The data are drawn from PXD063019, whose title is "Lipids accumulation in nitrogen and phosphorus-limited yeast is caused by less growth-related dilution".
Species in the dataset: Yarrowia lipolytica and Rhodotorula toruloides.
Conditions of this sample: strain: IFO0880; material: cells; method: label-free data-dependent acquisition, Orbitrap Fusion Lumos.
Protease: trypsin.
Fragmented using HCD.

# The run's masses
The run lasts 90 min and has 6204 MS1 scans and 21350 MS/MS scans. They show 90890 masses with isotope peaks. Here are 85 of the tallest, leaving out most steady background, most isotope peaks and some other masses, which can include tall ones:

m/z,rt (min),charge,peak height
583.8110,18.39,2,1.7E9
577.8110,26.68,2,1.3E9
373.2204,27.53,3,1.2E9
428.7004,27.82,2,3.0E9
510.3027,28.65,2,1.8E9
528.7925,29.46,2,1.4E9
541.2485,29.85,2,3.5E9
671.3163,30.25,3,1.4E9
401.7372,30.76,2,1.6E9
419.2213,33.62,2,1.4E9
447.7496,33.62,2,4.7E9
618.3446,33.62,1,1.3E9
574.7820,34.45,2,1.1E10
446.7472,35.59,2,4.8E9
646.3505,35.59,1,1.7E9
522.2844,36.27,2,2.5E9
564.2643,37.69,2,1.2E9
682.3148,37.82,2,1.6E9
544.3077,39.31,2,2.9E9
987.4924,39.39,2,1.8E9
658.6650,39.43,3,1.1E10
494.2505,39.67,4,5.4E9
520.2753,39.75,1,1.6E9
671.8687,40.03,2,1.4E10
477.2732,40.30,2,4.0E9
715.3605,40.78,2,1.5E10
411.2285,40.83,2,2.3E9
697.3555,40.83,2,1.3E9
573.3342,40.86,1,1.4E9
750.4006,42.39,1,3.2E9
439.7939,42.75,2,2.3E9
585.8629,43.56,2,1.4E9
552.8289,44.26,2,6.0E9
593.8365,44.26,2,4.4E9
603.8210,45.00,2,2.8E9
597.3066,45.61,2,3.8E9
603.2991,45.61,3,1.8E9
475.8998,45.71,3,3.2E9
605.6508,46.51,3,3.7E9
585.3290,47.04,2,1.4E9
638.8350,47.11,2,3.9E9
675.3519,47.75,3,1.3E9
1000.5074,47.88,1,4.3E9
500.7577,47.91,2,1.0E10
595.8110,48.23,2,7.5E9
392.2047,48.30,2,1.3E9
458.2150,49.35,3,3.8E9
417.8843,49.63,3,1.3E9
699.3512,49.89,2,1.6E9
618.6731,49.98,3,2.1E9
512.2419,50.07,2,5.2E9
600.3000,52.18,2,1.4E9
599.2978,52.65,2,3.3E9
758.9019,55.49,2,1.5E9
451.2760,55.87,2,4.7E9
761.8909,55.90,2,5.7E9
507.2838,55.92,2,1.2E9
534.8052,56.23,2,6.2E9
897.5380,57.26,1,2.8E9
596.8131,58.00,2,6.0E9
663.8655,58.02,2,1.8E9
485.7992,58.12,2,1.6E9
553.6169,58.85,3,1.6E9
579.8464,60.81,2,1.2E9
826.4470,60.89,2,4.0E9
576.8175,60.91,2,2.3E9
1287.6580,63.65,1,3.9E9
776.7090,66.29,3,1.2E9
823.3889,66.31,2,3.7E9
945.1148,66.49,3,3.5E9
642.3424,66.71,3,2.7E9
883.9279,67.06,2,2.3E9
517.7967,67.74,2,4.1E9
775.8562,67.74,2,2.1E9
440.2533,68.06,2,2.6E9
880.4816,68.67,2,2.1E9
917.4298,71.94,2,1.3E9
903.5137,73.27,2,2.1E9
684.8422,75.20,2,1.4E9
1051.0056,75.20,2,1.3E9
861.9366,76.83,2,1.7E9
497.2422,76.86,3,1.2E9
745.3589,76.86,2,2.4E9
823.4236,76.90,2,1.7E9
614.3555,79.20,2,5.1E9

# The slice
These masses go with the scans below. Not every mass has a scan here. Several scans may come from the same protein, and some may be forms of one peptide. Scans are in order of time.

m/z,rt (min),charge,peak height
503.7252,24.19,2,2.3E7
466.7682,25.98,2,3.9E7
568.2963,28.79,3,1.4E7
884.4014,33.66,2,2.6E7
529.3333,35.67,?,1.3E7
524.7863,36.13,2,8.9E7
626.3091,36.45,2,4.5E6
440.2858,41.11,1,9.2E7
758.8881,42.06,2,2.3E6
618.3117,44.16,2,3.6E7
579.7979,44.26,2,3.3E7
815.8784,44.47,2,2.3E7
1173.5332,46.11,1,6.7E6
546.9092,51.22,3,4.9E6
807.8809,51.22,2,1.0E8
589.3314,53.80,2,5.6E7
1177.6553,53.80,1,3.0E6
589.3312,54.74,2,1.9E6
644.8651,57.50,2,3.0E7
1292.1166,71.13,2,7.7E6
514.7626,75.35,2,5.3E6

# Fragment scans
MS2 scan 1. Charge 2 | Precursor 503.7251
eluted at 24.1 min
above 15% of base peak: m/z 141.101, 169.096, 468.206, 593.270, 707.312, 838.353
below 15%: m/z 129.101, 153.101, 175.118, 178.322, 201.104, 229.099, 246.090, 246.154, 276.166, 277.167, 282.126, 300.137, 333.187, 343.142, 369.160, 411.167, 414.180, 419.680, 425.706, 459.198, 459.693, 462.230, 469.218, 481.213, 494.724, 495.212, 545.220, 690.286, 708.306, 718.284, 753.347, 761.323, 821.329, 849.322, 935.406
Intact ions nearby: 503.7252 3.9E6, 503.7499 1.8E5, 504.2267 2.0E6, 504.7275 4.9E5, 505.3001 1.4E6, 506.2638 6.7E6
Fragment annotation:
175.118 y1 +R
246.154 y2 +A
333.187 y3 +S
462.230 y4 +E
593.270 y5 +M
707.312 y6 +N
838.353 y7 +M
419.680 y7^2
935.406 y8 +P
468.206 y8^2
169.096 b2 +AP
300.137 b3 +M
414.180 b4 +N
545.220 b5 +M
690.286 y6-NH3
821.329 y7-NH3
411.167 y7-NH3^2
459.198 y8-H2O^2
459.693 y8-NH3^2
282.126 b3-H2O
141.101 a2
494.724 precursor-H2O^2
495.212 precursor-NH3^2
201.104 internal-PM-CO
229.099 internal-PM
246.090 internal-MN
343.142 internal-PMN
Interpretation: APMNMESAR
Probability correct: 99%

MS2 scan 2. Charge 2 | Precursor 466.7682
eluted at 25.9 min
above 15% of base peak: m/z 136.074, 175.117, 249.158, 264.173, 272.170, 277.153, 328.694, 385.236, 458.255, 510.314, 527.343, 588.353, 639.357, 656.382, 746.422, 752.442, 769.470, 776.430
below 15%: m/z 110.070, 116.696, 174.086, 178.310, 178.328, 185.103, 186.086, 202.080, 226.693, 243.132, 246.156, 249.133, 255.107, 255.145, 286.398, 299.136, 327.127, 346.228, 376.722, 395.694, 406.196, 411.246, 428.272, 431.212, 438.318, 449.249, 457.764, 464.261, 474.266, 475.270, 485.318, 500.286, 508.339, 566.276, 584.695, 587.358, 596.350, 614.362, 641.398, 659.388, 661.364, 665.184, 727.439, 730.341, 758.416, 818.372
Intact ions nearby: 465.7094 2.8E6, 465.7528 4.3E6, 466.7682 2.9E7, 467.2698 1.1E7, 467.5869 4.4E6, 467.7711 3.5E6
Fragment annotation:
175.117 y1 +R
272.170 y2 +P
428.272 y3 +R
527.343 y4 +V
264.173 y4^2
656.382 y5 +E
328.694 y5^2
769.470 y6 +L
385.236 y6^2
277.153 b2 +YL
406.196 b3 +E
661.364 b5 +VR
758.416 b6 +P
255.145 y2-NH3
411.246 y3-NH3
510.314 y4-NH3
639.357 y5-NH3
752.442 y6-NH3
376.722 y6-NH3^2
249.158 a2
457.764 precursor-H2O^2
458.255 precursor-NH3^2
243.132 internal-LE
136.074 imm(Y)
Interpretation: YLEVRPR
Probability correct: 99%

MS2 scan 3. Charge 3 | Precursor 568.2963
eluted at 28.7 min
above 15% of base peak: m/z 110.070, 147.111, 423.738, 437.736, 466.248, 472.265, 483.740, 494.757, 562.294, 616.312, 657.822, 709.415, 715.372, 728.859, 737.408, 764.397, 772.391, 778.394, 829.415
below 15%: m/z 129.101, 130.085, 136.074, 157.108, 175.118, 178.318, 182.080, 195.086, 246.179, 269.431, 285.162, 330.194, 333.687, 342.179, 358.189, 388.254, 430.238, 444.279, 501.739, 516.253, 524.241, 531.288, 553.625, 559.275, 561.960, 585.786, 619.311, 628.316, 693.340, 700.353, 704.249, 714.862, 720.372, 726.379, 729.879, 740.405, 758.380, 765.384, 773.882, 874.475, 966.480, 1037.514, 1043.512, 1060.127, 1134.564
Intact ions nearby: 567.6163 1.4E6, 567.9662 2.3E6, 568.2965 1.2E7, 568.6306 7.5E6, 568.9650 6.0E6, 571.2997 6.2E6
Fragment annotation:
175.118 y1 +R
430.238 y4 +PSA
531.288 y5 +T
715.372 y7 +PS
358.189 y7^2
772.391 y8 +G
829.415 y9 +G
966.480 y10 +H
483.740 y10^2
1037.514 y11 +A
1134.564 y12 +P
616.312 y13^2 +P
700.353 y15^2 +PA
773.882 y16^2 +F
472.265 b4
285.162 b5^2 +P
333.687 b6^2 +P
737.408 b7 +A
874.475 b8 +H
437.736 b8^2
466.248 b9^2 +G
494.757 b10^2 +G
157.108 y1-H2O
559.275 y12-NH3^2
765.384 y16-NH3^2
720.372 b7-NH3
628.316 b13-H2O^2
709.415 a7
562.294 precursor-H2O^3
195.086 internal-HG
110.070 imm(H)
Interpretation: RFPAPPAHGGPSTPSAR
Probability correct: 99%

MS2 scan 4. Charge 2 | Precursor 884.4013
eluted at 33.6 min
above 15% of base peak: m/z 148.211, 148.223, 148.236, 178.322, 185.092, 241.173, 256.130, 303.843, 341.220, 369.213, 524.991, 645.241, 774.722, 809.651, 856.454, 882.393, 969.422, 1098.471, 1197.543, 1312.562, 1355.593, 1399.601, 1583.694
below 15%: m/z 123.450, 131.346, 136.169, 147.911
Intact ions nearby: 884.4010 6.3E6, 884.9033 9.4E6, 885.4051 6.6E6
Fragment annotation:
882.393 y10
969.422 y11 +S
1098.471 y12 +E
1197.543 y13 +V
1312.562 y14 +D
1399.601 y15 +S
1583.694 y17 +AI
185.092 b2 +SP
256.130 b3 +A
369.213 b4 +I
341.220 a4
Interpretation: SPAISDVESSASGSGSSSR
Probability correct: 90%

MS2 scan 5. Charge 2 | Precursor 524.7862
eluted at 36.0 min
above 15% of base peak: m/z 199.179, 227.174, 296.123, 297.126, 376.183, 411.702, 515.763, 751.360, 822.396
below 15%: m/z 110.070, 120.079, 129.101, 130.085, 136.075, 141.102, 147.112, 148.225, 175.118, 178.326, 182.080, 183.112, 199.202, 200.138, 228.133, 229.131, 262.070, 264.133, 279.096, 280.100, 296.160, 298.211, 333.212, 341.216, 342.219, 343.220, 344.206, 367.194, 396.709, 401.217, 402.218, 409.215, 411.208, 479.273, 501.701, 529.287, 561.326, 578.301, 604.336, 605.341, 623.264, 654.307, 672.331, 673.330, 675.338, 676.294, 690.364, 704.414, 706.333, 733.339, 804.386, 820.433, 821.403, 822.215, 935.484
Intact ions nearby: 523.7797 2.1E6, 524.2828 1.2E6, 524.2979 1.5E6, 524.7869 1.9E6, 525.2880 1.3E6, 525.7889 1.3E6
Fragment annotation:
147.112 y1 +K
367.194 y3 +GY
654.307 y6 +GTE
751.360 y7 +P
376.183 y7^2
822.396 y8 +A
411.702 y8^2
935.484 y9 +I
227.174 b2 +LI
298.211 b3 +A
129.101 y1-H2O
130.085 y1-NH3
804.386 y8-H2O
199.179 a2
136.075 imm(Y)
Interpretation: LIAPGTEGYK
Probability correct: 99%

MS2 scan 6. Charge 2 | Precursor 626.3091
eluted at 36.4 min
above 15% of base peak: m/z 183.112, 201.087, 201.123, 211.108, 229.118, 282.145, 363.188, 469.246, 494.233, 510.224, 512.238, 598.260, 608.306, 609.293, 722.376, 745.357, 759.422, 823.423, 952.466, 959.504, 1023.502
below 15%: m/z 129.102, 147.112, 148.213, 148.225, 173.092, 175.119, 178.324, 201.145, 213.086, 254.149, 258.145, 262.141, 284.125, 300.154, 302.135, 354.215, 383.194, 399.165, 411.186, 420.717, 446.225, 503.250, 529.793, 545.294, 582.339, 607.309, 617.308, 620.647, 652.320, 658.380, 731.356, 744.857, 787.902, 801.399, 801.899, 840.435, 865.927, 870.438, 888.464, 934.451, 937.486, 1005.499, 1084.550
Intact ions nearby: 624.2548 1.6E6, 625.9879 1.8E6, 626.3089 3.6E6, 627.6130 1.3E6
Fragment annotation:
147.112 y1 +K
262.141 y2 +D
363.188 y3 +T
510.224 y4 +M[Oxidation]
609.293 y5 +V
722.376 y6 +I
823.423 y7 +T
952.466 y8 +E
1023.502 y9 +A
229.118 b2 +EV
300.154 b3 +A
129.102 y1-H2O
446.225 y4-CH4SO
545.294 y5-CH4SO
658.380 y6-CH4SO
759.422 y7-CH4SO
888.464 y8-CH4SO
934.451 y8-H2O
959.504 y9-CH4SO
1005.499 y9-H2O
503.250 y9-H2O^2
211.108 b2-H2O
282.145 b3-H2O
411.186 b4-H2O
512.238 b5-H2O
201.123 a2
617.308 precursor-H2O^2
173.092 internal-AE-CO
201.087 internal-AE
284.125 internal-AET-H2O
302.135 internal-AET
Interpretation: EVAETIVM[Oxidation]TDK
Probability correct: 99%

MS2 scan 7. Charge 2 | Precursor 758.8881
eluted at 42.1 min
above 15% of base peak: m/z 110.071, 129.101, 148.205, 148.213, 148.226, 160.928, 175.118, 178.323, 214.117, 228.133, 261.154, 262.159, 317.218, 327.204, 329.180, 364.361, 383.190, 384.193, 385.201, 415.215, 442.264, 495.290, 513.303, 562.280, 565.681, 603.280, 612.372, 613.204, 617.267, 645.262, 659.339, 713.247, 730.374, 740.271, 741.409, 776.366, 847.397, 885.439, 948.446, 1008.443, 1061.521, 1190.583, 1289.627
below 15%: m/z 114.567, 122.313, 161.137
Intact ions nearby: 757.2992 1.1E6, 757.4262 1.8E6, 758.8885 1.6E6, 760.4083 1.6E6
Fragment annotation:
175.118 y1 +R
776.366 y9
847.397 y10 +A
948.446 y11 +T
1061.521 y12 +L
1190.583 y13 +E
1289.627 y14 +V
228.133 b2 +IN
327.204 b3 +V
741.409 b7
415.215 internal-ELTA
Interpretation: INVELTAGGGGNSATR
Probability correct: 90%

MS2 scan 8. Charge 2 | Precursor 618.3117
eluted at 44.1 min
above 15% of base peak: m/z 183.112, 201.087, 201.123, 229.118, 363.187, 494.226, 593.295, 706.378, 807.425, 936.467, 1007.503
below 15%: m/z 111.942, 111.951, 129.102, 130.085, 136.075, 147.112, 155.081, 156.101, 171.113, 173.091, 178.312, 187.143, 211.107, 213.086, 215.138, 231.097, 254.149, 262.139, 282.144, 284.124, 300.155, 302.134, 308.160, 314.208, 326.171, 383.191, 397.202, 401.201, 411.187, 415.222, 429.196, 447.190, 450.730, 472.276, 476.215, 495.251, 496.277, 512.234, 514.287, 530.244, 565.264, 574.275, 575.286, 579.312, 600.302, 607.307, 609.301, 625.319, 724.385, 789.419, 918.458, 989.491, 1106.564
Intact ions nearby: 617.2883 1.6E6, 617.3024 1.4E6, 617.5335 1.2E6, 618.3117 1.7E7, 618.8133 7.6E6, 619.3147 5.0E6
Compared with scan 6, the neutral mass is about 15.99 Da lighter. Shared peaks include scan 6's b2, b3, y1, y2 and y3. Moved by the same mass: scan 6's y4 to 494.226, y5 to 593.295, y6 to 706.378, y7 to 807.425, y8 to 936.467.
Fragment annotation:
147.112 y1 +K
262.139 y2 +D
363.187 y3 +T
494.226 y4 +M
593.295 y5 +V
706.378 y6 +I
807.425 y7 +T
936.467 y8 +E
1007.503 y9 +A
1106.564 y10 +V
229.118 b2 +EV
300.155 b3 +A
429.196 b4 +E
530.244 b5 +T
129.102 y1-H2O
130.085 y1-NH3
476.215 y4-H2O
575.286 y5-H2O
789.419 y7-H2O
918.458 y8-H2O
989.491 y9-H2O
495.251 y9-H2O^2
211.107 b2-H2O
282.144 b3-H2O
411.187 b4-H2O
512.234 b5-H2O
625.319 b6-H2O
724.385 b7-H2O
201.123 a2
401.201 a4
609.301 precursor-H2O^2
171.113 internal-VA
173.091 internal-AE-CO
187.143 internal-TI-CO
201.087 internal-AE
213.086 internal-ET-H2O
215.138 internal-TI
231.097 internal-ET
284.124 internal-AET-H2O
302.134 internal-AET
314.208 internal-TIV
447.190 internal-VMTD
Interpretation: EVAETIVMTDK
Probability correct: 99%

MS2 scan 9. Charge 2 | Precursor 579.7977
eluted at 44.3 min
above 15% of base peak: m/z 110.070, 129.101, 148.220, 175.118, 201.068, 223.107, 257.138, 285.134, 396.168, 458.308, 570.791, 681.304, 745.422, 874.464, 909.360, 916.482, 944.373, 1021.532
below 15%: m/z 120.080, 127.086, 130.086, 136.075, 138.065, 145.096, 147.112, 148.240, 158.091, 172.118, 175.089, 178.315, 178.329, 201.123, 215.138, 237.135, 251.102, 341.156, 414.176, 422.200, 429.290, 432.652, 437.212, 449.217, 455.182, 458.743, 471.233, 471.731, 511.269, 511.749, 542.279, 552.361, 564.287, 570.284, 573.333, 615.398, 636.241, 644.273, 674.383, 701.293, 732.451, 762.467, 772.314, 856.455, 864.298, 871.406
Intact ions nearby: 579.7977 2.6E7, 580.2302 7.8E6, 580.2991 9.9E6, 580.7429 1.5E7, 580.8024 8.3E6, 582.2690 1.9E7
Fragment annotation:
175.118 y1 +R
458.308 y4 +GLL
573.333 y5 +D
674.383 y6 +T
745.422 y7 +A
874.464 y8 +E
1021.532 y9 +F
511.269 y9^2
285.134 b2 +HF
414.176 b3 +E
701.293 b6 +ATD
871.406 b8 +GL
158.091 y1-NH3
856.455 y8-H2O
396.168 b3-H2O
257.138 a2
570.791 precursor-H2O^2
110.070 imm(H)
120.080 imm(F)
Interpretation: HFEATDGLLR
Probability correct: 99%

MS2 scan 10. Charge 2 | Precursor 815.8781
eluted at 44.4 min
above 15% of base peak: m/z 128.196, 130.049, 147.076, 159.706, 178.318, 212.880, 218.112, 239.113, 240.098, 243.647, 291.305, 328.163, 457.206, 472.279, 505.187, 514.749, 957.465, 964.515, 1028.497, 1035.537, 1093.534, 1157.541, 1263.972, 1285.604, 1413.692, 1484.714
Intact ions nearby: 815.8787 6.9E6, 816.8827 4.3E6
Fragment annotation:
147.076 y1 +Q
218.112 y2 +A
505.187 b4
957.465 b8
1028.497 b9 +A
514.749 b9^2
1157.541 b10 +E
1285.604 b11 +Q
1484.714 b13 +QA
130.049 y1-NH3
328.163 y3-H2O
457.206 y4-NH3
1093.534 b10-CH4SO
Interpretation: GM[Oxidation]YHPLLEAEQQAQ
Probability correct: 99%

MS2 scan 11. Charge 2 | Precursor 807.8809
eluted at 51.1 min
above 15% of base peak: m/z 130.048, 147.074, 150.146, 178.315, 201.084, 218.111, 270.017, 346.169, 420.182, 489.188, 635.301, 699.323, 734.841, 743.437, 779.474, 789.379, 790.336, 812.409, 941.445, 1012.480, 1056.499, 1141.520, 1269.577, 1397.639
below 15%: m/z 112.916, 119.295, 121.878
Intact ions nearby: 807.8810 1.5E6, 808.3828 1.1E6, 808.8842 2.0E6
Relative to scan 10, this peptide measures about 15.99 Da lighter. Recurring here: scan 10's y1 and y2. Moved by the same mass: that scan's b4 to 489.188, b9 to 1012.480.
Fragment annotation:
147.074 y1 +Q
218.111 y2 +A
346.169 y3 +Q
489.188 b4
699.323 b6 +PL
812.409 b7 +L
941.445 b8 +E
1012.480 b9 +A
1141.520 b10 +E
1269.577 b11 +Q
635.301 b11^2
1397.639 b12 +Q
734.841 b13^2 +A
130.048 y1-NH3
201.084 y2-NH3
Interpretation: GMYHPLLEAEQQAQ
Probability correct: 99%

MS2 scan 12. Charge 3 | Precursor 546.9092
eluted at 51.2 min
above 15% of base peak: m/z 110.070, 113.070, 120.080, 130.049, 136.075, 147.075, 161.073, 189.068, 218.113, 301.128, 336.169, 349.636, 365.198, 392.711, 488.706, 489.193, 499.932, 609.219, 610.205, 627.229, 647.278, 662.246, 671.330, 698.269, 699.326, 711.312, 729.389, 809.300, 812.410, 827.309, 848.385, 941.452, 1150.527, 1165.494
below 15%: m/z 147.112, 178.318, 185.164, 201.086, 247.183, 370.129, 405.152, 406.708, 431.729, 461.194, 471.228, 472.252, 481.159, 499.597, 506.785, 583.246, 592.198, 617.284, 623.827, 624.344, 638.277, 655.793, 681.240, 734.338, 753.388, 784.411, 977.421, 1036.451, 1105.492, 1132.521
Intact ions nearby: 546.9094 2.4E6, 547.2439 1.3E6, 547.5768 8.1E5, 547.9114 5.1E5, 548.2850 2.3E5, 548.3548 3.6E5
Relative to scan 11, this peptide measures about 23.96 Da heavier. Shared peaks include that scan's b4, b6, b7, b8, y1 and y2. Moved by the same mass, divided by the ion's charge: scan 11's b10 to 1165.494, b11^2 to 647.278.
Fragment annotation:
147.075 y1 +Q
218.113 y2 +A
627.229 y5 +E[Cation:Al]QQ
698.269 y6 +A
827.309 y7 +E
1150.527 y10 +PLL
189.068 b2 +GM
489.193 b4 +YH
699.326 b6 +PL
812.410 b7 +L
406.708 b7^2
941.452 b8 +E
471.228 b8^2
1165.494 b10 +AE[Cation:Al]
583.246 b10^2
647.278 b11^2 +Q
711.312 b12^2 +Q
130.049 y1-NH3
201.086 y2-NH3
609.219 y5-H2O
610.205 y5-NH3
681.240 y6-NH3
809.300 y7-H2O
1036.451 y9-NH3
1132.521 y10-H2O
638.277 b11-H2O^2
161.073 a2
461.194 a4
671.330 a6
784.411 a7
301.128 internal-YH
481.159 internal-AE[Cation:Al]QQ
110.070 imm(H)
136.075 imm(Y)
Interpretation: GMYHPLLEAEQQAQ + an aluminium ion in place of three protons (+23.958 Da) (site open)
Probability correct: 90%

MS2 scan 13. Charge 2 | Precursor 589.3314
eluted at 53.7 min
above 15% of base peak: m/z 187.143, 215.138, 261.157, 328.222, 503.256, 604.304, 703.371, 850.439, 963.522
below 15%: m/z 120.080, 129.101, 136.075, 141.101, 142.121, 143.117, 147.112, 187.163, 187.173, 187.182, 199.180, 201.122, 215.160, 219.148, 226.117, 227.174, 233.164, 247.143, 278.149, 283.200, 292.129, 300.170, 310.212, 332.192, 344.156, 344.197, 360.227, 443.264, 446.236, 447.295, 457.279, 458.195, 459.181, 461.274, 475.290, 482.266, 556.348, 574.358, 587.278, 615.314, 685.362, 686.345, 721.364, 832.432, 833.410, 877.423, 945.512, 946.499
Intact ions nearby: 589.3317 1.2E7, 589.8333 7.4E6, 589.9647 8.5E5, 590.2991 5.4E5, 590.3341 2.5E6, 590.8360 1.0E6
Fragment annotation:
147.112 y1 +K
261.157 y2 +N
332.192 y3 +A
446.236 y4 +N
503.256 y5 +G
604.304 y6 +T
703.371 y7 +V
850.439 y8 +F
963.522 y9 +L
482.266 y9^2
215.138 b2 +TI
328.222 b3 +L
475.290 b4 +F
574.358 b5 +V
129.101 y1-H2O
587.278 y6-NH3
685.362 y7-H2O
686.345 y7-NH3
832.432 y8-H2O
833.410 y8-NH3
945.512 y9-H2O
946.499 y9-NH3
310.212 b3-H2O
457.279 b4-H2O
556.348 b5-H2O
187.143 a2
447.295 a4
199.180 internal-IL-CO
201.122 internal-VT
219.148 internal-FV-CO
227.174 internal-IL
247.143 internal-FV
344.156 internal-TGNA
360.227 internal-LFV
461.274 internal-LFVT
120.080 imm(F)
Interpretation: TILFVTGNANK
Probability correct: 99%

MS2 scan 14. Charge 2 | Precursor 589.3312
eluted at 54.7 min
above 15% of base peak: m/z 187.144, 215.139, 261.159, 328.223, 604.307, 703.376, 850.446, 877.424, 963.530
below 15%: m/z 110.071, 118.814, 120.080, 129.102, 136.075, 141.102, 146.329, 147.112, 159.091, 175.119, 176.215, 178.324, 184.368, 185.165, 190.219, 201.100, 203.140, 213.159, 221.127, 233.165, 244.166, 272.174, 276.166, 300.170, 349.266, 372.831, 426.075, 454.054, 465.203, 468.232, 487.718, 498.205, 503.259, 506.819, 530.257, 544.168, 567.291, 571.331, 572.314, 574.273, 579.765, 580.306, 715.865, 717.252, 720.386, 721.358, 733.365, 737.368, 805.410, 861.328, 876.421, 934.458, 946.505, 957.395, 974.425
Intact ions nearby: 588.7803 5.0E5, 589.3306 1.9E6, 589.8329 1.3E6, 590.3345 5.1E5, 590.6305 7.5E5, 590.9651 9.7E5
Same precursor as scan 13. Shared peaks include scan 13's b3, y1, y2, y5, y6, y7, y8 and y9.
Fragment annotation:
147.112 y1 +K
261.159 y2 +N
503.259 y5 +GNA
604.307 y6 +T
703.376 y7 +V
850.446 y8 +F
963.530 y9 +L
215.139 b2 +TI
328.223 b3 +L
129.102 y1-H2O
946.505 y9-NH3
187.144 a2
120.080 imm(F)
Interpretation: TILFVTGNANK
Probability correct: 99%

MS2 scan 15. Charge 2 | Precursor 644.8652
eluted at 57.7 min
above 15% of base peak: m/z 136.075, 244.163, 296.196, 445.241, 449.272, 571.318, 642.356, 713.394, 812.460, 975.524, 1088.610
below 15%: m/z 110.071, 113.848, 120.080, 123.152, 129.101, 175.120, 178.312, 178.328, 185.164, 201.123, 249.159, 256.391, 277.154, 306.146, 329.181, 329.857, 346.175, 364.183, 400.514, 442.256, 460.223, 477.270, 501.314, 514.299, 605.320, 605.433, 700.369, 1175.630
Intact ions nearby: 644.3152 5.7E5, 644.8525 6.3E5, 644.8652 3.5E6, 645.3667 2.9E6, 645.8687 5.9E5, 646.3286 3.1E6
Fragment annotation:
244.163 y2 +PK
514.299 y5 +GVN
571.318 y6 +G
642.356 y7 +A
713.394 y8 +A
812.460 y9 +V
975.524 y10 +Y
1088.610 y11 +L
1175.630 y12 +S
201.123 b2 +LS
477.270 b4 +LY
129.101 y1-H2O
296.196 b3-H2O
449.272 a4
249.159 internal-LY-CO
277.154 internal-LY
346.175 internal-SLY-H2O
364.183 internal-SLY
136.075 imm(Y)
Interpretation: LSLYVAAGGVNPK
Probability correct: 99%

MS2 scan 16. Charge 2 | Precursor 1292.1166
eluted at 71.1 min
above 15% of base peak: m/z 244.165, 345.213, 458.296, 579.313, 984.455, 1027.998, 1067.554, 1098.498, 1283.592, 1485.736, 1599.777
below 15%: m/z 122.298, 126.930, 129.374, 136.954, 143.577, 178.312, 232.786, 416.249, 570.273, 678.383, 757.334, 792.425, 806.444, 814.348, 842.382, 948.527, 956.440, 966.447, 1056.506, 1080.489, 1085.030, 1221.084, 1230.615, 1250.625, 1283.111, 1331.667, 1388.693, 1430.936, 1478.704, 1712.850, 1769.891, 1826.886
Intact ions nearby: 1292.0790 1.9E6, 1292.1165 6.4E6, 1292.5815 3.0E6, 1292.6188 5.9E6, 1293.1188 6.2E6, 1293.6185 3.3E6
Fragment annotation: none made
Interpretation: no reliable match

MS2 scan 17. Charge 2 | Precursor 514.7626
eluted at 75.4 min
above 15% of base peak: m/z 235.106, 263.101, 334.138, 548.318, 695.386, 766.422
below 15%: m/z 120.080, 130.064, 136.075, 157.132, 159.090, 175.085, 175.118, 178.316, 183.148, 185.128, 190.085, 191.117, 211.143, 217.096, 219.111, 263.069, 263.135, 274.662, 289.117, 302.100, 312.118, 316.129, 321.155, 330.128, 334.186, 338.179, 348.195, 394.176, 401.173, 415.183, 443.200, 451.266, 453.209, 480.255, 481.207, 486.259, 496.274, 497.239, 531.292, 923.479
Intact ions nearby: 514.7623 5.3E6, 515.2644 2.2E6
Fragment annotation:
175.118 y1 +R
338.179 y2 +Y
451.266 y3 +L
548.318 y4 +P
274.662 y4^2
695.386 y5 +F
348.195 y5^2
766.422 y6 +A
263.101 b2 +DF
334.138 b3 +A
481.207 b4 +F
321.155 y2-NH3
531.292 y4-NH3
316.129 b3-H2O
235.106 a2
453.209 a4
183.148 internal-PL-CO
191.117 internal-FA-CO
211.143 internal-PL
219.111 internal-FA
120.080 imm(F)
136.075 imm(Y)
Interpretation: DFAFPLYR
Probability correct: 99%

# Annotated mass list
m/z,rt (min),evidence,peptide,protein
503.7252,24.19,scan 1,APMNMESAR,BY PROTMAP: gi|342321307|gb|EGU13241.1| Indigoidine synthase A-like protein [Rhodotorula glutinis ATCC 204091] (A0A0K3CKA7)
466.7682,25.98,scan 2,YLEVRPR,Methyltransferase type 11 (A0A2T0A711)
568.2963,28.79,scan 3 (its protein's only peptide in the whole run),RFPAPPAHGGPSTPSAR,BY PROTMAP: gi|472584833|gb|EMS22408.1| nucleus export protein Brr6 [Rhodosporidium toruloides NP11] gi|647401032|emb|CDR46963.1| RHTO0S13e04126g1_1 [Rhodosporidium toruloides] (A0A0K3CRB8) (rests on one peptide)
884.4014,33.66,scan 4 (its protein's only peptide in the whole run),SPAISDVESSASGSGSSSR,BY PROTMAP: gi|472583782|gb|EMS21406.1| GATA transcription factor [Rhodosporidium toruloides NP11] gi|647402199|emb|CDR48480.1| RHTO0S18e00980g1_1 [Rhodosporidium toruloides] (A0A0K3CC29) (rests on one peptide)
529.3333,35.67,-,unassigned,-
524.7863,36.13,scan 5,LIAPGTEGYK,Methyltransferase type 11 (A0A2T0A711)
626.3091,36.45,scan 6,EVAETIVM[Oxidation]TDK,BY PROTMAP: gi|342321307|gb|EGU13241.1| Indigoidine synthase A-like protein [Rhodotorula glutinis ATCC 204091] (A0A0K3CKA7)
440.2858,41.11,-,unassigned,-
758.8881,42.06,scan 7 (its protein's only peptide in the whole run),INVELTAGGGGNSATR,RRM domain-containing protein (A0A0K3CIL2) (rests on one peptide)
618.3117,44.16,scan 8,EVAETIVMTDK,BY PROTMAP: gi|342321307|gb|EGU13241.1| Indigoidine synthase A-like protein [Rhodotorula glutinis ATCC 204091] (A0A0K3CKA7)
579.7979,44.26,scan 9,HFEATDGLLR,Methyltransferase type 11 (A0A2T0A711)
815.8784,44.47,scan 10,GM[Oxidation]YHPLLEAEQQAQ,Malic enzyme (A0A2T0ACK8)
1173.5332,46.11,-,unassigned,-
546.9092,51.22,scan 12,GMYHPLLEAEQQAQ with an aluminium ion in place of three protons (+23.958 Da); the site is not settled,Malic enzyme (A0A2T0ACK8)
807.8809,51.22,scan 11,GMYHPLLEAEQQAQ,Malic enzyme (A0A2T0ACK8)
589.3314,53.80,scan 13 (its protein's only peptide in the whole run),TILFVTGNANK,Inosine triphosphate pyrophosphatase (A0A0K3CDU4) (rests on one peptide)
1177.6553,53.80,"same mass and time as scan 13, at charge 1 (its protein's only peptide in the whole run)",TILFVTGNANK,Inosine triphosphate pyrophosphatase (A0A0K3CDU4) (rests on one peptide)
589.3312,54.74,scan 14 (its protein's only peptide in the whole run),TILFVTGNANK,Inosine triphosphate pyrophosphatase (A0A0K3CDU4) (rests on one peptide)
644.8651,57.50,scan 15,LSLYVAAGGVNPK,Malic enzyme (A0A2T0ACK8)
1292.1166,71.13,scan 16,unassigned,-
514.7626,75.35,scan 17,DFAFPLYR,Methyltransferase type 11 (A0A2T0A711)

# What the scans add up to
- Scans 1, 6 and 8: 2 peptides of BY PROTMAP: gi|342321307|gb|EGU13241.1| Indigoidine synthase A-like protein [Rhodotorula glutinis ATCC 204091] (FGENESH: predicted gene_9.334, A0A0K3CKA7). These scans cover residues 245-264 of its 780 residues.
- Scans 2, 5, 9 and 17: 4 peptides of Methyltransferase type 11 (AAT19DRAFT_15273, A0A2T0A711). These scans cover residues 531-540, 773-782, 856-862 and 914-921 of its 1344 residues.
- Scans 10, 11, 12 and 15: 2 peptides of Malic enzyme (AAT19DRAFT_12761, A0A2T0ACK8). These scans cover residues 157-169 and 553-566 of its 566 residues.